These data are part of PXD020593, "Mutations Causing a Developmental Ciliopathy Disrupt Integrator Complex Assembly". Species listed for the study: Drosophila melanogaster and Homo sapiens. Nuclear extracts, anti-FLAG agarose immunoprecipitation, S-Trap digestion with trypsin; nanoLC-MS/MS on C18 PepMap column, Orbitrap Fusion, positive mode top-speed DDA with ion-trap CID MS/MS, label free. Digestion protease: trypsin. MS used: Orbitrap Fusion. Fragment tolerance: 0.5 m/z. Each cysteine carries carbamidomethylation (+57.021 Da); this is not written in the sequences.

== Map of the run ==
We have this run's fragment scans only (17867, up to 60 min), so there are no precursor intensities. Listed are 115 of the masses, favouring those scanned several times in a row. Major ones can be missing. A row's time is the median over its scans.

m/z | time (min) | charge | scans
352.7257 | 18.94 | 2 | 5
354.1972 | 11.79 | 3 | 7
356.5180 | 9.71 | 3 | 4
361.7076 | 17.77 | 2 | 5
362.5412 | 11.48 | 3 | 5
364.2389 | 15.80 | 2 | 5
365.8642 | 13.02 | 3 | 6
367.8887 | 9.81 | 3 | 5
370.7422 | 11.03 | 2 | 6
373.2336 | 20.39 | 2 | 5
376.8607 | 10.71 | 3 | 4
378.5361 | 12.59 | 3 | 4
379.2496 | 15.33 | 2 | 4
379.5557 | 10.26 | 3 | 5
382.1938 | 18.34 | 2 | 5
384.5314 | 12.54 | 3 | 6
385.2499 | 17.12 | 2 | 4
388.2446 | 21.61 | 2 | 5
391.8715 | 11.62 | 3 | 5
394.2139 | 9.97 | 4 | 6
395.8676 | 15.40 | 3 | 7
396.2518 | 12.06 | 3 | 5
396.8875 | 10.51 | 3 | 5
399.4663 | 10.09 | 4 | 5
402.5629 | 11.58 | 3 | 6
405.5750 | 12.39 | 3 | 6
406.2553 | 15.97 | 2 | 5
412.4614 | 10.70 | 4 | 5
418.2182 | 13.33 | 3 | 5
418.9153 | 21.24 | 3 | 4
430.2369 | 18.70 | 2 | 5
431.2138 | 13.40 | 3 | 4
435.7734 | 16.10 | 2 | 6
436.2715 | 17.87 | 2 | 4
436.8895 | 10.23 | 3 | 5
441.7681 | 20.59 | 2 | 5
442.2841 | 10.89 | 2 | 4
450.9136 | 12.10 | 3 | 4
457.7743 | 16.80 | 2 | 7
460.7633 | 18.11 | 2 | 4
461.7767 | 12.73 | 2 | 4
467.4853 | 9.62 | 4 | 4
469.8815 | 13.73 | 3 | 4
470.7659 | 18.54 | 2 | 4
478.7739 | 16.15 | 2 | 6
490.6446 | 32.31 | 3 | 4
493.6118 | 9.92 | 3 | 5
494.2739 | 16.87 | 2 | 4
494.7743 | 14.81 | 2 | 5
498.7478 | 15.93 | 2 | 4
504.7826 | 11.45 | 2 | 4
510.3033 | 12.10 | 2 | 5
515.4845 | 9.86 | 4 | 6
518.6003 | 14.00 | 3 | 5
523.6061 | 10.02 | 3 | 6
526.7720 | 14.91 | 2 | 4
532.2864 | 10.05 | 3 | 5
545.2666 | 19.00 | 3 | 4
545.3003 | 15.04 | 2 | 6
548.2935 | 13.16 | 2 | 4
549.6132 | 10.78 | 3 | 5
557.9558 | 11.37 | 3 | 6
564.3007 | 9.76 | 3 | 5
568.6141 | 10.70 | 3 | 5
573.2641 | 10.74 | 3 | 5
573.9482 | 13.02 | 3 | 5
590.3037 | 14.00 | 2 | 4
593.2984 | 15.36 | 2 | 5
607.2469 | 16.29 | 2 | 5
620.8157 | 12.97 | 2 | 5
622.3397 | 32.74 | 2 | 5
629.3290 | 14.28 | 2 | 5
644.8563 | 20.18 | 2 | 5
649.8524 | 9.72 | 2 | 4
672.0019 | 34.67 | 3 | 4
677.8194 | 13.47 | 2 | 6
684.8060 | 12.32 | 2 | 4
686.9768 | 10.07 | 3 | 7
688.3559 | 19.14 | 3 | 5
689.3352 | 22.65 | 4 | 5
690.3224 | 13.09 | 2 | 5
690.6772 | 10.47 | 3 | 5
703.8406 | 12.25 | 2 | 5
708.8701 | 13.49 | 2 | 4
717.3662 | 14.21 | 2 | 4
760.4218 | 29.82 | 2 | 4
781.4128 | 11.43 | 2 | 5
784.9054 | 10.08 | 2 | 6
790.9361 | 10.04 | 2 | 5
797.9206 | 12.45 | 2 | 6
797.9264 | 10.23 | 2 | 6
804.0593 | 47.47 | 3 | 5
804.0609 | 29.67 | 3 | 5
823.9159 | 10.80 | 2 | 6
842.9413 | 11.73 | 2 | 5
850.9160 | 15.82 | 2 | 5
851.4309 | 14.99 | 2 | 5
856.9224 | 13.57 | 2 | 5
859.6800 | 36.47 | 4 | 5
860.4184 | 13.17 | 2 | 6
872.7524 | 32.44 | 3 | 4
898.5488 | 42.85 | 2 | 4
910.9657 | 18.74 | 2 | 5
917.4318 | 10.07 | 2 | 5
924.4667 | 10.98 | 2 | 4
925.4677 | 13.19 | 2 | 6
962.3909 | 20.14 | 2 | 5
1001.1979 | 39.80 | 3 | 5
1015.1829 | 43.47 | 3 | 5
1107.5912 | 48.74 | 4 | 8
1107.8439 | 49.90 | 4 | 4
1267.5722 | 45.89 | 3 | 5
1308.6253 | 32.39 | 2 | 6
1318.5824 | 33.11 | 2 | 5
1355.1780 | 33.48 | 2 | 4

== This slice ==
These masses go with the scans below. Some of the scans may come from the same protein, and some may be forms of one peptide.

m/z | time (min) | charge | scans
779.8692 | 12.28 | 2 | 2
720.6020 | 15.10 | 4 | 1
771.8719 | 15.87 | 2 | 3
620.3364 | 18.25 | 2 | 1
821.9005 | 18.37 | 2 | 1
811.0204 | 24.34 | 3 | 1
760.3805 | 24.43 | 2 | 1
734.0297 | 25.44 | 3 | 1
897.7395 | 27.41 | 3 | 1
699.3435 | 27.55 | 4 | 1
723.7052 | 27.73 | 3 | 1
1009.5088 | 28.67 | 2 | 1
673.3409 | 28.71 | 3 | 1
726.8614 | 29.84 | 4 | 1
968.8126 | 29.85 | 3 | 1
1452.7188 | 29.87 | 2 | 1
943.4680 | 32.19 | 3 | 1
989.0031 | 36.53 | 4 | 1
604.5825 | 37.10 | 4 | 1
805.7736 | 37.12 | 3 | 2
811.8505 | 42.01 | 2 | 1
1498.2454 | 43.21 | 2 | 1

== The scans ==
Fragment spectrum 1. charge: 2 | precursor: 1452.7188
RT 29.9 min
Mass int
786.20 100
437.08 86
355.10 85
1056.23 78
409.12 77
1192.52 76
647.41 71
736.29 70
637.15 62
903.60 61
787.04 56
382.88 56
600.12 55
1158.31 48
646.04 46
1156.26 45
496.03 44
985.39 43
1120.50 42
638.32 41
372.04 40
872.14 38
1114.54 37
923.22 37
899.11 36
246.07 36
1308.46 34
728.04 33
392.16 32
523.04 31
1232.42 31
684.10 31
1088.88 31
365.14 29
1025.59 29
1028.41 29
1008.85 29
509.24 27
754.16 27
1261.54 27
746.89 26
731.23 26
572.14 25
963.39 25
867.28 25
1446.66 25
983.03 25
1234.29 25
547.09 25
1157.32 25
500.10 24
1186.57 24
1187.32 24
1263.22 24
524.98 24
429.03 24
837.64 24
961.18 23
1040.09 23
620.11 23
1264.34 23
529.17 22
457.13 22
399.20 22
Proposed peptide: IDAHYWLEEGDALKAPEVMVNNYVK
Probability: 0.99
Source protein: CG9273-PA (CG9273, C0MJ04)
Peak assignments: b6 786.20; b4 437.08; y3 409.12; y10 1192.52; y6 736.29; y5 637.15; b6 iso1 787.04; b5 600.12; y2 246.07; y4 523.04; b8 1028.41; a5 572.14; y7 867.28; y5-NH3 620.11

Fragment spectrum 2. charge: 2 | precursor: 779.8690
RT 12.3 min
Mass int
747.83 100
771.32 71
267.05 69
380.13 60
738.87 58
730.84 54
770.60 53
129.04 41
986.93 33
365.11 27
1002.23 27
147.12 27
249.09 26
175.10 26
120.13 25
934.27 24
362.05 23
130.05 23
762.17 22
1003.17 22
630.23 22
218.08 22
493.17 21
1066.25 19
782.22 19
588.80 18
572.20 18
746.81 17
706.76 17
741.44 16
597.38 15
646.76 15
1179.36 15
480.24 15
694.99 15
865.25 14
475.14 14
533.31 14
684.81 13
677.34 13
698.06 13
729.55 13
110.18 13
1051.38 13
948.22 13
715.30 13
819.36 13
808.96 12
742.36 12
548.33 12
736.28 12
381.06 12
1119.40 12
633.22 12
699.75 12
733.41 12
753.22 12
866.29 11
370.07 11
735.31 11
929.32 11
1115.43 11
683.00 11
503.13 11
Proposed peptide: EHLLHM(+15.99)GSASDFAK
Probability: 0.99
Source protein: FI07225p (Ski6, Q9VK19)
Peak assignments: b2 267.05; b3 380.13; precursor-H2O^2+ 770.60; y1-H2O 129.04; y3 365.11; y1 147.12; b2-H2O 249.09; imm(F) 120.13; b3-H2O 362.05; b5 630.23; y2 218.08; b4 493.17; y10 1066.25; y8 782.22; y12^2+ 646.76; y11 1179.36; y4 480.24; b4-H2O 475.14; a10 1051.38; y13^2+ 715.30; b3 iso1 381.06; y9 929.32

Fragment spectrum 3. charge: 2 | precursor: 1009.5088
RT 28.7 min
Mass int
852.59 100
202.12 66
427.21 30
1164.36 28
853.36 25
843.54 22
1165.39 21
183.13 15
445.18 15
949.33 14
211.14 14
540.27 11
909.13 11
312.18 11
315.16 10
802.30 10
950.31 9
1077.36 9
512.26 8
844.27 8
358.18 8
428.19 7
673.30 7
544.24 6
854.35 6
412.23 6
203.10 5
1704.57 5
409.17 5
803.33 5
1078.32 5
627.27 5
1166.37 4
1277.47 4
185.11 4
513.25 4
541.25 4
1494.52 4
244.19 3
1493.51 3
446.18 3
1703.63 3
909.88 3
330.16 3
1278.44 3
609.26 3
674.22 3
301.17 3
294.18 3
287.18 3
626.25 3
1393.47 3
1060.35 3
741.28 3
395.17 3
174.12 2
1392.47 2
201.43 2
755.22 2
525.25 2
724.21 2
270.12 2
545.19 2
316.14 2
Proposed peptide: SNIPLTDISQFEEVSGGPK
Probability: 0.99
Source protein: FI07225p (Ski6, Q9VK19)
Peak assignments: y16^2+ 852.59; b2 202.12; y5-H2O 427.21; y11 1164.36; y16-H2O^2+ 843.54; y11 iso1 1165.39; y5 445.18; y9 949.33; y17^2+ 909.13; b3 315.16; y8 802.30; y9 iso1 950.31; y10 1077.36; y4 358.18; y7 673.30; y6 544.24; b8 854.35; b4 412.23; y8 iso1 803.33; y10 iso1 1078.32; y12 1277.47; b2-NH3 185.11; y14 iso1 1494.52; y2 244.19; y14 1493.51; y5 iso1 446.18; y12 iso1 1278.44; b6-NH3 609.26; y7 iso1 674.22; y3 301.17; a3 287.18; b6 626.25; y10-NH3 1060.35; b7 741.28; b4-NH3 395.17; a2 174.12; y13 1392.47; b5 525.25; b7-NH3 724.21; y6 iso1 545.19

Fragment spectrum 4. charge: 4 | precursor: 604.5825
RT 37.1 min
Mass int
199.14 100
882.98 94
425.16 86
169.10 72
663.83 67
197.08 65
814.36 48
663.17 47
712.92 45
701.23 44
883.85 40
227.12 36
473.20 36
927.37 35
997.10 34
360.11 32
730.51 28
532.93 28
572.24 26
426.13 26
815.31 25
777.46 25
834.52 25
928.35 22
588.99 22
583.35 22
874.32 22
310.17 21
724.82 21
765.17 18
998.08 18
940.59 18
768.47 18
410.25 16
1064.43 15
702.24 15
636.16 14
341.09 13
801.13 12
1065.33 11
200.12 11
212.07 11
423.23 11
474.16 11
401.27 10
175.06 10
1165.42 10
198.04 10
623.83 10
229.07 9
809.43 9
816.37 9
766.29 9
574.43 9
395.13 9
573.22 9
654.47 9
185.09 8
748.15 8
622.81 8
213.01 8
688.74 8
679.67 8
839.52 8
Proposed peptide: LLPVLDPNEVCTHLLEVLNAR
Probability: 0.99
Source protein: CG9273-PA (CG9273, C0MJ04)
Peak assignments: a2 199.14; y15^2+ 882.98; y11^2+ 663.83; y7 814.36; y12^2+ 712.92; y6 701.23; b2 227.12; y4 473.20; y8 927.37; y17^2+ 997.10; y3 360.11; y9^2+ 532.93; y5 572.24; y7 iso1 815.31; y13^2+ 777.46; y14^2+ 834.52; y8 iso1 928.35; y15^3+ 588.99; y10^2+ 583.35; y16^2+ 940.59; y9 1064.43; y6 iso1 702.24; y9 iso1 1065.33; b4 423.23; y4 iso1 474.16; y1 175.06; y2-NH3 229.07; y10-H2O^2+ 574.43; y5 iso1 573.22

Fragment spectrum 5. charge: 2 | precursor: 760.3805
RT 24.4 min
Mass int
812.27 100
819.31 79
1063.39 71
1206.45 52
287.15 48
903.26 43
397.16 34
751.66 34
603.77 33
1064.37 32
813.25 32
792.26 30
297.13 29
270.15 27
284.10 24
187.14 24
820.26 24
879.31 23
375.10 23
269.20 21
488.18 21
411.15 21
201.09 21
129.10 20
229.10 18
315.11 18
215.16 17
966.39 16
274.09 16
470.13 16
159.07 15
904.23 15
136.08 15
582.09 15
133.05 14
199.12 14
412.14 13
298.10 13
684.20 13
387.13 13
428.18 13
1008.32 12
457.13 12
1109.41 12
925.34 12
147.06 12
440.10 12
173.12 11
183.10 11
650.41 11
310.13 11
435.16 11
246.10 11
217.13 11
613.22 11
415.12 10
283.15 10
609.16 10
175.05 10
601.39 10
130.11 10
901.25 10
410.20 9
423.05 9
Proposed peptide: unidentified

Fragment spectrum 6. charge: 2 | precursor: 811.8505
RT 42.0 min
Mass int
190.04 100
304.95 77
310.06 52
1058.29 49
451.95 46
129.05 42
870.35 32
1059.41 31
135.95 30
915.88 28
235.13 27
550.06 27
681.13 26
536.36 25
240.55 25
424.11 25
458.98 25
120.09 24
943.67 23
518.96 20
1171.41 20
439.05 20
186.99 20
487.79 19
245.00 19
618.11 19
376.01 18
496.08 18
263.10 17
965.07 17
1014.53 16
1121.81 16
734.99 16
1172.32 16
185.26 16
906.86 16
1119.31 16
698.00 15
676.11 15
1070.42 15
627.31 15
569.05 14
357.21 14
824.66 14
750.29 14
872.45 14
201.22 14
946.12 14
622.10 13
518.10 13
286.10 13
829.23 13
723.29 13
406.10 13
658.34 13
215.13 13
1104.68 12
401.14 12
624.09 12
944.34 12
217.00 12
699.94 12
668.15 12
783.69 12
Proposed peptide: (+42.01)-M(+15.99)DFIDDFIEEYK
Probability: 0.99
Source protein: LD24355p (Dmel\CG3163, Q9W1C8)
Peak assignments: b1 190.04; b2 304.95; y2 310.06; y8 1058.29; b3 451.95; y1-H2O 129.05; y8 iso1 1059.41; imm(Y) 135.95; y5 681.13; a3 424.11; imm(F) 120.09; y9 1171.41; y3 439.05; y9 iso1 1172.32

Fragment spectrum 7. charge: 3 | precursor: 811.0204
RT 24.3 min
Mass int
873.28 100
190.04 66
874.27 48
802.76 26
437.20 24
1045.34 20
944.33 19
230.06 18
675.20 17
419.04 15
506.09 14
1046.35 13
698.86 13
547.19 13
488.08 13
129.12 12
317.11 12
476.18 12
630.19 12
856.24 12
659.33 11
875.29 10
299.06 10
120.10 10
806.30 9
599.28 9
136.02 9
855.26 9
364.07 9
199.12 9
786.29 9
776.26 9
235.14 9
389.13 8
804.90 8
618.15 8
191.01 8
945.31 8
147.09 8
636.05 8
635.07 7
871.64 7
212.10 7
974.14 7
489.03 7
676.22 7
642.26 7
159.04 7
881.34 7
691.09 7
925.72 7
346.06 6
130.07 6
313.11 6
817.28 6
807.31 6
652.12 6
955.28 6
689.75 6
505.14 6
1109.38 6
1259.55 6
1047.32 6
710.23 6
Proposed peptide: (+42.01)-M(+15.99)NDSFGDFNATQTAPTGAASNQK
Probability: 0.99
Source protein: a variant or close relative of CG9273-PA (CG9273, C0MJ04)
Peak assignments: y9 873.28; b1 190.04; y9 iso1 874.27; y9^2+ 437.20; y11 1045.34; y10 944.33; y7 675.20; b3 419.04; b4 506.09; y11 iso1 1046.35; y5 547.19; b4-H2O 488.08; y1-H2O 129.12; y4 476.18; b11^2+ 630.19; y9-NH3 856.24; imm(F) 120.10; y9-H2O 855.26; y8 776.26; y3 389.13; y6 618.15; y10 iso1 945.31; y1 147.09; b5-NH3 636.05; b5-H2O 635.07; y7 iso1 676.22; b8-NH3 955.28; b6 710.23

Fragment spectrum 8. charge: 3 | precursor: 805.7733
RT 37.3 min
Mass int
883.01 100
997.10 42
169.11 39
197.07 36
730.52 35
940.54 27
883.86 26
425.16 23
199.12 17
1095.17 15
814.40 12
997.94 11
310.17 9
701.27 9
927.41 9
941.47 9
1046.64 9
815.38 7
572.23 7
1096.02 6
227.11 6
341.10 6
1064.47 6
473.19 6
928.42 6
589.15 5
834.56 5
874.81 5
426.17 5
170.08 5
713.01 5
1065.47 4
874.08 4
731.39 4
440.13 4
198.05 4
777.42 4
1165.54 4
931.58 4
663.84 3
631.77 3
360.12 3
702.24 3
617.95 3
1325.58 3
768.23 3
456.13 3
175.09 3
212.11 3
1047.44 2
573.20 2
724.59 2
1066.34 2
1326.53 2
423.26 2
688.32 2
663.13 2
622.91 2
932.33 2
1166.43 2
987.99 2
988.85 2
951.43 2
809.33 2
Same neutral mass as scan 4, at another charge and at about the same time. Shared peaks include that scan's y8, y9, y12^2+, y13^2+, y14^2+, y15^2+, y16^2+ and y17^2+.
Proposed peptide: LLPVLDPNEVCTHLLEVLNAR
Probability: 0.99
Source protein: CG9273-PA (CG9273, C0MJ04)
Peak assignments: y15^2+ 883.01; y17^2+ 997.10; y19^3+ 730.52; y16^2+ 940.54; a2 199.12; y19^2+ 1095.17; y7 814.40; y6 701.27; y8 927.41; y18^2+ 1046.64; y7 iso1 815.38; y5 572.23; b2 227.11; y9 1064.47; y4 473.19; y8 iso1 928.42; y14^2+ 834.56; y12^2+ 713.01; y9 iso1 1065.47; y13^2+ 777.42; y10 1165.54; y3 360.12; y6 iso1 702.24; y11 1325.58; y4-NH3 456.13; y1 175.09; y5 iso1 573.20; y11 iso1 1326.53; b4 423.26; y10 iso1 1166.43

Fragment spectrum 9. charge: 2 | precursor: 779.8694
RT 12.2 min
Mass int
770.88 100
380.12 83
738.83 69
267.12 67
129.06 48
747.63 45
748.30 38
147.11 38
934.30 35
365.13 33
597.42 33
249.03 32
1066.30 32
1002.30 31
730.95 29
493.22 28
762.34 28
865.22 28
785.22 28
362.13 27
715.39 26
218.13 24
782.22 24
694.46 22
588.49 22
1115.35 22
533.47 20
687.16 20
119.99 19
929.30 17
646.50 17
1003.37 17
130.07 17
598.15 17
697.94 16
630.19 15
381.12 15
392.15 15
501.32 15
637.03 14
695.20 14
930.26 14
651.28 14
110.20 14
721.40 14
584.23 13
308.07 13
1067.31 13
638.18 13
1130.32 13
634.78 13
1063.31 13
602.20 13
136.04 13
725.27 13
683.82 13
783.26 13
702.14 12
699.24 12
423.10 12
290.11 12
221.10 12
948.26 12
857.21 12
Same precursor as scan 2 and at about the same time. The peaks in common include that scan's b5, y1, y2, y3, y8, y9, y10 and y13^2+.
Proposed peptide: EHLLHM(+15.99)GSASDFAK
Probability: 0.99
Source protein: FI07225p (Ski6, Q9VK19)
Peak assignments: precursor-H2O^2+ 770.88; b3 380.12; b2 267.12; y1-H2O 129.06; y1 147.11; y3 365.13; b2-H2O 249.03; y10 1066.30; b4 493.22; b3-H2O 362.13; y13^2+ 715.39; y2 218.13; y8 782.22; imm(F) 119.99; y9 929.30; b5 630.19; b3 iso1 381.12; y10 iso1 1067.31; a5 602.20; y7 725.27; y8 iso1 783.26

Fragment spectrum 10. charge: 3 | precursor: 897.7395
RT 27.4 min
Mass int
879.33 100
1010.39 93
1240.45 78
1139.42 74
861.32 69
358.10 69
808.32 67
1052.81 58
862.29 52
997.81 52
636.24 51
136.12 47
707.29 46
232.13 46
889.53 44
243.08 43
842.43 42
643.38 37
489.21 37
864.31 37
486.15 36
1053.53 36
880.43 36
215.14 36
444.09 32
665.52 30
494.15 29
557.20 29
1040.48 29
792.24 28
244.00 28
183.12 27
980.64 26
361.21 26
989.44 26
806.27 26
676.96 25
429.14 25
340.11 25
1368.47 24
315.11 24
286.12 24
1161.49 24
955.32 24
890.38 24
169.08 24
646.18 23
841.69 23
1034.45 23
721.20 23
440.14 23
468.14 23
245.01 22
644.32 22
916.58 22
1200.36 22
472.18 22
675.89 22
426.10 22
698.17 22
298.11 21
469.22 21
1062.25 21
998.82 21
Proposed peptide: RPDGTGNYPLEEYDEYANLMSTR
Probability: 0.90
Source protein: Protein associated with topo II related - 1, isoform A (Patr-1, Q9VEN9)
Peak assignments: b8 861.32; y16^2+ 997.81; imm(Y) 136.12; b10-H2O 1053.53; b12^2+ 665.52; y4 494.15; y7 792.24; y6^2+ 361.21; y8 955.32; y6 721.20; b11 or b21-NH3^2+ 1200.36; b4 426.10; b7 698.17

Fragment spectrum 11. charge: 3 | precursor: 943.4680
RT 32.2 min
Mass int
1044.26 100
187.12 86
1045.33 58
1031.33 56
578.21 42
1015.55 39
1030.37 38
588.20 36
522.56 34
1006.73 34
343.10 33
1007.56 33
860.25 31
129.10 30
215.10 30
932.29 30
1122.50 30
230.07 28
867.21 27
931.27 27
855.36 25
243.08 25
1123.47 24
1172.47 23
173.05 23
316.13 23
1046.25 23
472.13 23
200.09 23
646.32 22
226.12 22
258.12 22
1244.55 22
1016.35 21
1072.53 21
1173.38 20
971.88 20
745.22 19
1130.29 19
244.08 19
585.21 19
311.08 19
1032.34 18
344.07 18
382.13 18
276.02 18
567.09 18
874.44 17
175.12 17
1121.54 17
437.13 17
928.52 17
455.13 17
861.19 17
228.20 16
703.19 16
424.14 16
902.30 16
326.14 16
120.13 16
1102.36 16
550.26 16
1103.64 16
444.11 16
Proposed peptide: TIQNQTISAAIESDAIQPLMDHFER
Probability: 0.90
Source protein: Protein associated with topo II related - 1, isoform A (Patr-1, Q9VEN9)
Peak assignments: y8 1044.26; a2 187.12; y8 iso1 1045.33; y18^2+ 1015.55; y4 588.20; b3 343.10; b2 215.10; y20^2+ 1122.50; y9 1172.47; y3^2+ 226.12; y9 iso1 1173.38; y17^2+ 971.88; b5 585.21; y1 175.12; y5 703.19; b3-NH3 326.14; imm(F) 120.13

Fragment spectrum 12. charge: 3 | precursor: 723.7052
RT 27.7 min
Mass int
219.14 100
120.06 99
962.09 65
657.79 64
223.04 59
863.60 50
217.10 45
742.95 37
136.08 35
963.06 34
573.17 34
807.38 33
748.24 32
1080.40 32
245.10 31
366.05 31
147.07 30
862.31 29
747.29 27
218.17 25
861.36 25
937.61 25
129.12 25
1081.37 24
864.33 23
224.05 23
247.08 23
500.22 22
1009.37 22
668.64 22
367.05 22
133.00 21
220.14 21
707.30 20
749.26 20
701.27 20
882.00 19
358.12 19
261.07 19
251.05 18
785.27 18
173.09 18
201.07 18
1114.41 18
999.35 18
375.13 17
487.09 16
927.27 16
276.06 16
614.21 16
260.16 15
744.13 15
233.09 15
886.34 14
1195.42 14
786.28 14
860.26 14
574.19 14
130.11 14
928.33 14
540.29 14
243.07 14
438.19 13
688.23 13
Proposed peptide: FVCDLQNLVGHTPEELVAK
Probability: 0.99
Source protein: ETS-like protein pointed (pnt, P51023)
Peak assignments: a2 219.14; imm(F) 120.06; y17^2+ 962.09; y10 1080.40; y1 147.07; b15-H2O^2+ 861.36; y1-H2O 129.12; y10 iso1 1081.37; b2 247.08; y16^2+ 882.00; y7 785.27; y2-NH3 201.07; b16^2+ 927.27; y8 886.34; b7-NH3 860.26; y6 688.23

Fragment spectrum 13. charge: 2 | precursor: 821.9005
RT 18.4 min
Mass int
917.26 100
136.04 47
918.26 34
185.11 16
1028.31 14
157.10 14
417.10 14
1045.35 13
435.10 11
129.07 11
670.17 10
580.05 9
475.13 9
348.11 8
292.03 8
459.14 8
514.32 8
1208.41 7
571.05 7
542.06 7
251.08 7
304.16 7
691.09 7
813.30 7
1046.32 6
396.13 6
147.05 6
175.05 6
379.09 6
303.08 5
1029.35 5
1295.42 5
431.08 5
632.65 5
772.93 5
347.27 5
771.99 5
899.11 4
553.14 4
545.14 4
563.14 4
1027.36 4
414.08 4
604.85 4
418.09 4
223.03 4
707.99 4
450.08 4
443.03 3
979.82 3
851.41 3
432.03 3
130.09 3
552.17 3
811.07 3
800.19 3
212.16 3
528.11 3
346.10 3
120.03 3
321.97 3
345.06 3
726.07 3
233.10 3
Proposed peptide: ALYSYQPETDQVTK
Probability: 0.99
Source protein: Patronin (Patronin, A1ZAU8)
Peak assignments: y8 917.26; imm(Y) 136.04; y8 iso1 918.26; b2 185.11; y9-NH3 1028.31; a2 157.10; b4-H2O 417.10; y9 1045.35; b4 435.10; y1-H2O 129.07; b5-H2O 580.05; y4 475.13; b3 348.11; y8^2+ 459.14; y10 1208.41; y6 691.09; y9 iso1 1046.32; y1 147.05; y9-NH3 iso1 1029.35; y11 1295.42; y9-H2O 1027.36; y10^2+ 604.85; b6 726.07

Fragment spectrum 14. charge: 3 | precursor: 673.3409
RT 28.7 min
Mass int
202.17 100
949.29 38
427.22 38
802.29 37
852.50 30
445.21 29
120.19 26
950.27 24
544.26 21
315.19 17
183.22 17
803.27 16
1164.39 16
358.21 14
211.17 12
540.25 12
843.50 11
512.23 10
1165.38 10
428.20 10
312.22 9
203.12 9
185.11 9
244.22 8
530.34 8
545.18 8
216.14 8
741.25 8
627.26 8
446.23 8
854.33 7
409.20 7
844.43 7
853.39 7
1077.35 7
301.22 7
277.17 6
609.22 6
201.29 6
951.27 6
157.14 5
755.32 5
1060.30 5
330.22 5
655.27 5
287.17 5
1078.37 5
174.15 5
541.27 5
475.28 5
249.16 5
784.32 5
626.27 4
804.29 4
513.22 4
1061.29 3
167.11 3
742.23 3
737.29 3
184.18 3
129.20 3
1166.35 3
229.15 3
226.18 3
Same neutral mass as scan 3, in a different charge state and at about the same time. Shared peaks include scan 3's y4, y5, y6, y8, y9, y10, y11 and y16^2+.
Proposed peptide: SNIPLTDISQFEEVSGGPK
Probability: 0.99
Source protein: FI07225p (Ski6, Q9VK19)
Peak assignments: b2 202.17; y9 949.29; y5-H2O 427.22; y8 802.29; y16^2+ 852.50; y5 445.21; imm(F) 120.19; y9 iso1 950.27; y6 544.26; b3 315.19; y8 iso1 803.27; y11 1164.39; y4 358.21; y16-H2O^2+ 843.50; y11 iso1 1165.38; y5-H2O iso1 428.20; b2-NH3 185.11; y2 244.22; y10-H2O^2+ 530.34; y6 iso1 545.18; b7 741.25; y5 iso1 446.23; b8 854.33; y10 1077.35; y3 301.22; y7-H2O 655.27; a3 287.17; y10 iso1 1078.37; a2 174.15; y9^2+ 475.28; y8-H2O 784.32; b6 626.27; b7 iso1 742.23; y2-H2O 226.18

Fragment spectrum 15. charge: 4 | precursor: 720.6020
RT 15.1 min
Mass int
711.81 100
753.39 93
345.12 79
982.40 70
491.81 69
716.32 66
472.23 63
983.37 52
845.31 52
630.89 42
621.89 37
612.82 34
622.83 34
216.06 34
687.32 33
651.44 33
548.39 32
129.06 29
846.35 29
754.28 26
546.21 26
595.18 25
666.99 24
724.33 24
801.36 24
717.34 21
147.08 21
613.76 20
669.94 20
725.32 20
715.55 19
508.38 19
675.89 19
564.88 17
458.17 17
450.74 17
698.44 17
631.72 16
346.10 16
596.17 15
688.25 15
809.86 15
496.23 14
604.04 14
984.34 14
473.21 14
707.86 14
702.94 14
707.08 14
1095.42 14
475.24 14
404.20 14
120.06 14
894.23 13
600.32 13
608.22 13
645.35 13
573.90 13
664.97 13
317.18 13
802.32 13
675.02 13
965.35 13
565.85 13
Proposed peptide: ESLSHLHNNNNIGFGNDDVNSKPVTR with an M+1 precursor
Probability: 0.95
Source protein: Patronin (Patronin, A1ZAU8)
Peak assignments: y14^2+ 753.39; y4 472.23; b11^2+ 630.89; b17^3+ or b11-H2O^2+ 621.89; y6 687.32; y12^2+ 651.44; y7 801.36; y9^2+ 508.38; y8^2+ or b8-H2O^2+ 450.74; y6 iso1 688.25; y15^2+ 809.86; y4 iso1 473.21; imm(F) 120.06; y5 600.32; b10^2+ 573.90; y7 iso1 802.32

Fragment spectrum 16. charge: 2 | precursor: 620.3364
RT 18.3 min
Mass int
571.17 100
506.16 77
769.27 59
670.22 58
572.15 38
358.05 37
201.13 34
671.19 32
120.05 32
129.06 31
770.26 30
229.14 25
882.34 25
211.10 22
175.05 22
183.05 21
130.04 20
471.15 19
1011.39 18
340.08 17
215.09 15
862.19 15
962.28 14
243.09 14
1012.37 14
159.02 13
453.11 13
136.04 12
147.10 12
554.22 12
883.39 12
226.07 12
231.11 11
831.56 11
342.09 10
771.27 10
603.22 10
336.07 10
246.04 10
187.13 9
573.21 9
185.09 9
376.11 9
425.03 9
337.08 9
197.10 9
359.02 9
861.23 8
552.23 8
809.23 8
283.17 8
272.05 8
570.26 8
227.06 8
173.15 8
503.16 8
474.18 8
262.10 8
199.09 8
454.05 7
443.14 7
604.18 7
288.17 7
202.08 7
Proposed peptide: EVEIVVPANNR
Probability: 0.99
Source protein: LD24355p (Dmel\CG3163, Q9W1C8)
Peak assignments: y5 571.17; y9^2+ 506.16; y7 769.27; y6 670.22; y5 iso1 572.15; b3 358.05; a2 201.13; y6 iso1 671.19; y7 iso1 770.26; b2 229.14; y8 882.34; y1 175.05; b4 471.15; y9 1011.39; b3-H2O 340.08; y9 iso1 1012.37; b4-H2O 453.11; y8 iso1 883.39; b3 iso1 359.02; b5-H2O 552.23; y2-NH3 272.05; b5 570.26; y4 474.18; a4 443.14

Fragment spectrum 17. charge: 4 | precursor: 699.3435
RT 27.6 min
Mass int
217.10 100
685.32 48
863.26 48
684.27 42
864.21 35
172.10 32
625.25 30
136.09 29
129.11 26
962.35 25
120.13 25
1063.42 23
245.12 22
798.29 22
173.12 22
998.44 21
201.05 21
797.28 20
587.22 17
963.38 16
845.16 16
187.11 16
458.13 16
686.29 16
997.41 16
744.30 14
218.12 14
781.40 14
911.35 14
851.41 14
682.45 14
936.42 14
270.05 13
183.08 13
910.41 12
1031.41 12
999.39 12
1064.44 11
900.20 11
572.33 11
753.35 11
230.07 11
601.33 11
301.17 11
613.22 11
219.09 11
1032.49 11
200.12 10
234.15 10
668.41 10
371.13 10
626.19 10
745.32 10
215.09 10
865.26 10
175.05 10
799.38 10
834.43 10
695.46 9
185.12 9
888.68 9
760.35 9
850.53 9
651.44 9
Proposed peptide: MLSSLSIHQFMGVDNATVYLESHSK
Probability: 0.99
Source protein: LD24355p (Dmel\CG3163, Q9W1C8)
Peak assignments: a2 217.10; y7 863.26; y11^2+ 625.25; imm(Y) 136.09; y8 962.35; imm(F) 120.13; y9 1063.42; b2 245.12; y5 587.22; y4 458.13; b9 997.41; y12^2+ 682.45; y9 iso1 1064.44; y2 234.15; y3 371.13; y14^2+ 760.35

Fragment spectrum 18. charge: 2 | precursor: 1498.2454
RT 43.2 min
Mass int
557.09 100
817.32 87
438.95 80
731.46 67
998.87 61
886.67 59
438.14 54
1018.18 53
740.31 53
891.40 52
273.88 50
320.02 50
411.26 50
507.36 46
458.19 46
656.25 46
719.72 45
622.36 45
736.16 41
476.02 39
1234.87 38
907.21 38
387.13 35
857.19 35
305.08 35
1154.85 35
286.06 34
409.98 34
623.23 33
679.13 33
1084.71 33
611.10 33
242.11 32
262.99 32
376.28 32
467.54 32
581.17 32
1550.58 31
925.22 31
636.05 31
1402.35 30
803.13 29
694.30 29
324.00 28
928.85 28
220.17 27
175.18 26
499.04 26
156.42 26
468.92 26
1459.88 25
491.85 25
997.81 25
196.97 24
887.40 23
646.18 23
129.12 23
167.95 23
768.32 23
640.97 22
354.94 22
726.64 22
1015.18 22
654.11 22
Proposed peptide: QIVDAPEGN(+0.98)IELFGMQYAMACVVAIVR
Probability: 0.45
Next best: QIVDAPEGNIELFGMQYAMACVVAIVR with an M+1 precursor, 0.40; other, 0.15
Source protein: CG9273-PA (CG9273, C0MJ04)
Peak assignments, taking the likeliest candidate: y5 557.09; b4-NH3 438.95; y9 1018.18; y2 273.88; y4 458.19; y6 656.25; b7-NH3 736.16; y22^2+ 1234.87; b9-H2O 907.21; y3 387.13; b2 242.11; b9 925.22; b3-NH3 324.00; y1 175.18; a5 499.04; y8 887.40

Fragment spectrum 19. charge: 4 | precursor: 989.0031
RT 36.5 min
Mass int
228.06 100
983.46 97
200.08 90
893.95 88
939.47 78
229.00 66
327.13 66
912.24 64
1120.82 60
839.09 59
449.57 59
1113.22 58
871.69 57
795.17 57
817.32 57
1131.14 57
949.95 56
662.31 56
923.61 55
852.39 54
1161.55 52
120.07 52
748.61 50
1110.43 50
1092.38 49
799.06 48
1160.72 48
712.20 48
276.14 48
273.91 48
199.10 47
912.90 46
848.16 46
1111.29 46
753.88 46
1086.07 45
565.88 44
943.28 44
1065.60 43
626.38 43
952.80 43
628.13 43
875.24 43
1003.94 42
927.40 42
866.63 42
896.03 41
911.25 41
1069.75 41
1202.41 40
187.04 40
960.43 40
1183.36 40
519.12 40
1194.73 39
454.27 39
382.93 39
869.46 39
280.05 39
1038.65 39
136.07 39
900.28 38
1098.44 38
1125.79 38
Proposed peptide: NLVGSQFFLTLGENLTSLDGNHCVIGEVVEGHEVLR
Probability: 0.90
Source protein: Peptidyl-prolyl cis-trans isomerase (Ppil4, Q9XYZ6)
Peak assignments: b2 228.06; a2 200.08; b3 327.13; imm(F) 120.07; y21^2+ 1160.72

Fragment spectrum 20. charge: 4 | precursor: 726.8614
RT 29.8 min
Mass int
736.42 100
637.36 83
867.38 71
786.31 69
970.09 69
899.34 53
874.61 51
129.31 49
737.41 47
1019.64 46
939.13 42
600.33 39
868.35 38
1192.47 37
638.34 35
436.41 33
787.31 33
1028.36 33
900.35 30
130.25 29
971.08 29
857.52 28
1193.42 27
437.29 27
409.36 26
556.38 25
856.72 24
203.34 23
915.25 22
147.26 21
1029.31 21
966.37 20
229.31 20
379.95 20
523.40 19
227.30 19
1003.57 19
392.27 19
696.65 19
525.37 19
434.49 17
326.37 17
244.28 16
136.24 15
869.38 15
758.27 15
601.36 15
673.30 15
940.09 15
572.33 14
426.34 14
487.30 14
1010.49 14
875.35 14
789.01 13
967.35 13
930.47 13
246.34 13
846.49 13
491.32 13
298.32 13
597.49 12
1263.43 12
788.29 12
The same neutral mass as scan 1, at another charge and at about the same time. Shared peaks include that scan's b8, y2, y3, y4, y5, y6, y7 and y10.
Proposed peptide: IDAHYWLEEGDALKAPEVMVNNYVK
Probability: 0.99
Source protein: CG9273-PA (CG9273, C0MJ04)
Peak assignments: y6 736.42; y5 637.36; y7 867.38; b6 786.31; b17^2+ 970.09; b7 899.34; y16^2+ 874.61; y6 iso1 737.41; b18^2+ 1019.64; y17^2+ 939.13; b5 600.33; y7 iso1 868.35; y10 1192.47; y5 iso1 638.34; b6 iso1 787.31; b8 1028.36; b7 iso1 900.35; y10 iso1 1193.42; y3 409.36; y1 147.26; b8 iso1 1029.31; y8 966.37; y4 523.40; y18^2+ 1003.57; y3-NH3 392.27; y12^2+ 696.65; y7^2+ 434.49; imm(Y) 136.24; b5 iso1 601.36; b8-H2O or b18-H2O^2+ 1010.49; y8 iso1 967.35; y2 246.34; y11 1263.43

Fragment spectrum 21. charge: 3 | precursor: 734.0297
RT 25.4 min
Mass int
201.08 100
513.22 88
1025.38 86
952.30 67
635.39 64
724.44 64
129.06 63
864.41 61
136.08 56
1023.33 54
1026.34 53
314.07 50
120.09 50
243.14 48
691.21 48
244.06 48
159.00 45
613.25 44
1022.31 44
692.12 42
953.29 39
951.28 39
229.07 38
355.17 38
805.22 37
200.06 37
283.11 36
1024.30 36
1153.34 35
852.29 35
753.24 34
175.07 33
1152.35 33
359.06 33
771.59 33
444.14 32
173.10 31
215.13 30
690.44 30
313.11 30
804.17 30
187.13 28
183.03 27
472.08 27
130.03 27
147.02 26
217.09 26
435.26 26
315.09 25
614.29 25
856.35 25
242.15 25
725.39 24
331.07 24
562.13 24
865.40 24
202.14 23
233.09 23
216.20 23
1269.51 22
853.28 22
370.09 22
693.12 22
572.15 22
Proposed peptide: LDSGVWGSQPFPNNQHLFR with an M+1 precursor
Probability: 0.90
Source protein: Protein associated with topo II related - 1, isoform A (Patr-1, Q9VEN9)
Peak assignments: a2 201.08; y8 1025.38; y10^2+ 635.39; y14^2+ 864.41; y8 iso1 1026.34; imm(F) 120.09; imm(W) 159.00; b2 229.07; y1 175.07; y13^2+ 771.59; b4^2+ 187.13; b5 472.08; y3 435.26; y10 1269.51; y4 572.15

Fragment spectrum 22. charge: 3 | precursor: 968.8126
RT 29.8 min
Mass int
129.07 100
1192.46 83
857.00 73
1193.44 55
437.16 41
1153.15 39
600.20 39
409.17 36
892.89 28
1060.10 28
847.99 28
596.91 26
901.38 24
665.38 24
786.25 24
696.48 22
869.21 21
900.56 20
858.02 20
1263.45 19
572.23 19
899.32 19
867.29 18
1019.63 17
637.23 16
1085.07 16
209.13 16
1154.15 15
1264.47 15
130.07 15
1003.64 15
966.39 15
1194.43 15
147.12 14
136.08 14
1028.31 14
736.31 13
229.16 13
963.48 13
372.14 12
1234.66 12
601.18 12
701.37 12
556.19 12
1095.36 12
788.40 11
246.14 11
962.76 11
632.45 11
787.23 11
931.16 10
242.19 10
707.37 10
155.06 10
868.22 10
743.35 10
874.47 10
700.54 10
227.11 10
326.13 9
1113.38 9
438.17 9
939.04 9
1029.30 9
The same neutral mass as scan 20, in a different charge state and at about the same time. Recurring here: scan 20's y7, y8, y10, y11, y12^2+, y16^2+, y17^2+ and y18^2+.
Proposed peptide: IDAHYWLEEGDALKAPEVMVNNYVK
Probability: 0.99
Source protein: CG9273-PA (CG9273, C0MJ04)
Peak assignments: y1-H2O 129.07; y10 1192.46; b15^2+ 857.00; y10 iso1 1193.44; b4 437.16; y20^2+ 1153.15; b5 600.20; y3 409.17; y19^2+ 1060.10; b15-H2O^2+ 847.99; y10^2+ 596.91; b11^2+ 665.38; b6 786.25; y12^2+ 696.48; y11 1263.45; a5 572.23; b7 899.32; y7 867.29; b18^2+ 1019.63; y5 637.23; b19^2+ 1085.07; y11 iso1 1264.47; y18^2+ 1003.64; y8 966.39; y1 147.12; imm(Y) 136.08; b8 1028.31; y6 736.31; y21^2+ 1234.66; b5 iso1 601.18; y9 1095.36; y14^2+ 788.40; y2 246.14; precursor-H2O^3+ 962.76; y11^2+ 632.45; b6 iso1 787.23; y7 iso1 868.22; y16^2+ 874.47; b4 iso1 438.17; y17^2+ 939.04; b8 iso1 1029.30

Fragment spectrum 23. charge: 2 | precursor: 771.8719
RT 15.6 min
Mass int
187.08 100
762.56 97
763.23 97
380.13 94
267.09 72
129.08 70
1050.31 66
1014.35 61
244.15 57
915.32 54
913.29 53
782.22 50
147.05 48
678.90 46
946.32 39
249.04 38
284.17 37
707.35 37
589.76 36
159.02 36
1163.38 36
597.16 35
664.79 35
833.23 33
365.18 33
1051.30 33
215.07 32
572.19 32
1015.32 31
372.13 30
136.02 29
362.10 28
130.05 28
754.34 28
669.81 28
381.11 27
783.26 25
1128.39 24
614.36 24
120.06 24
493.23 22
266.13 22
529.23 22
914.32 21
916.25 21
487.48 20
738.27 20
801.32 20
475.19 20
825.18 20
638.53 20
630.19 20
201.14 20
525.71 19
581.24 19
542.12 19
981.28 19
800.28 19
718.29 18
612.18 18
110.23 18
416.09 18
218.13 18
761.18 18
Compared with scan 2, this peptide measures about 15.99 Da lighter. The peaks in common include scan 2's b2, b3, b4, b5, y1, y2, y3 and y8. Moved by the same mass, divided by the ion's charge: that scan's y9 to 913.29, y10 to 1050.31, y11 to 1163.38, y13^2+ to 707.35.
Proposed peptide: EHLLHMGSASDFAK
Probability: 0.99
Source protein: FI07225p (Ski6, Q9VK19)
Peak assignments: precursor-H2O^2+ 762.56; b3 380.13; b2 267.09; y1-H2O 129.08; y10 1050.31; y9 913.29; y8 782.22; y1 147.05; b2-H2O 249.04; y13^2+ 707.35; b11^2+ 589.76; y11 1163.38; y3 365.18; y10 iso1 1051.30; b3-H2O 362.10; b3 iso1 381.11; y8 iso1 783.26; imm(F) 120.06; b4 493.23; y9 iso1 914.32; b4-H2O 475.19; b5 630.19; y2-NH3 201.14; y10^2+ 525.71; b7-H2O 800.28; b5-H2O 612.18; y2 218.13; b6 761.18

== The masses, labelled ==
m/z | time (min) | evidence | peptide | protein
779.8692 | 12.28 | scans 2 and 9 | EHLLHM(+15.99)GSASDFAK | Ski6
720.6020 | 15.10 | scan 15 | ESLSHLHNNNNIGFGNDDVNSKPVTR with an M+1 precursor | Patronin
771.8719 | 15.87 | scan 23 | EHLLHMGSASDFAK | Ski6
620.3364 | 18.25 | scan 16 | EVEIVVPANNR | LD24355p (Q9W1C8)
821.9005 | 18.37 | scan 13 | ALYSYQPETDQVTK | Patronin
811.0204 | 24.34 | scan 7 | (+42.01)-M(+15.99)NDSFGDFNATQTAPTGAASNQK | a variant or close relative of CG9273-PA (C0MJ04)
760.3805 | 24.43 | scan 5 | not assigned | -
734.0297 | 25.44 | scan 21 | LDSGVWGSQPFPNNQHLFR with an M+1 precursor | Patr-1
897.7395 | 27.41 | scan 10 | RPDGTGNYPLEEYDEYANLMSTR | Patr-1
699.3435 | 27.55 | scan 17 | MLSSLSIHQFMGVDNATVYLESHSK | LD24355p (Q9W1C8)
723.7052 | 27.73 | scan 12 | FVCDLQNLVGHTPEELVAK | pnt
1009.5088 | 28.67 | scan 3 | SNIPLTDISQFEEVSGGPK | Ski6
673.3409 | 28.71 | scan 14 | SNIPLTDISQFEEVSGGPK | Ski6
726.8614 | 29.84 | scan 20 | IDAHYWLEEGDALKAPEVMVNNYVK | CG9273-PA (C0MJ04)
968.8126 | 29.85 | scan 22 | IDAHYWLEEGDALKAPEVMVNNYVK | CG9273-PA (C0MJ04)
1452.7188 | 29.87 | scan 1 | IDAHYWLEEGDALKAPEVMVNNYVK | CG9273-PA (C0MJ04)
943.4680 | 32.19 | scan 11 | TIQNQTISAAIESDAIQPLMDHFER | Patr-1
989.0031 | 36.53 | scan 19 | NLVGSQFFLTLGENLTSLDGNHCVIGEVVEGHEVLR | Ppil4
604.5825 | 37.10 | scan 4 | LLPVLDPNEVCTHLLEVLNAR | CG9273-PA (C0MJ04)
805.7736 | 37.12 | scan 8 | LLPVLDPNEVCTHLLEVLNAR | CG9273-PA (C0MJ04)
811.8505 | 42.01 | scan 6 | (+42.01)-M(+15.99)DFIDDFIEEYK | LD24355p (Q9W1C8)
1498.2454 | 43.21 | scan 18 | QIVDAPEGN(+0.98)IELFGMQYAMACVVAIVR (uncertain) | CG9273-PA (C0MJ04)

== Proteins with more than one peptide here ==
- Scans 1, 4, 7, 8, 18, 20 and 22: 4 peptides of CG9273-PA (CG9273, C0MJ04) or of its close relatives.
- Scans 2, 3, 9, 14 and 23: 2 peptides of FI07225p (Ski6, Q9VK19). These scans cover residues 163-181 and 231-244 of its 246 residues.
- Scans 6, 16 and 17: 3 peptides of LD24355p (Dmel\CG3163, Q9W1C8). These scans cover residues 1-12, 197-207 and 344-368 of its 368 residues.
- Scans 10, 11 and 21: 3 peptides of Protein associated with topo II related - 1, isoform A (Patr-1, Q9VEN9). These scans cover residues 149-167, 487-509 and 923-947 of its 968 residues.
- Scans 13 and 15: 2 peptides of Patronin (Patronin, A1ZAU8). These scans cover residues 1137-1162 and 1551-1564 of its 1630 residues.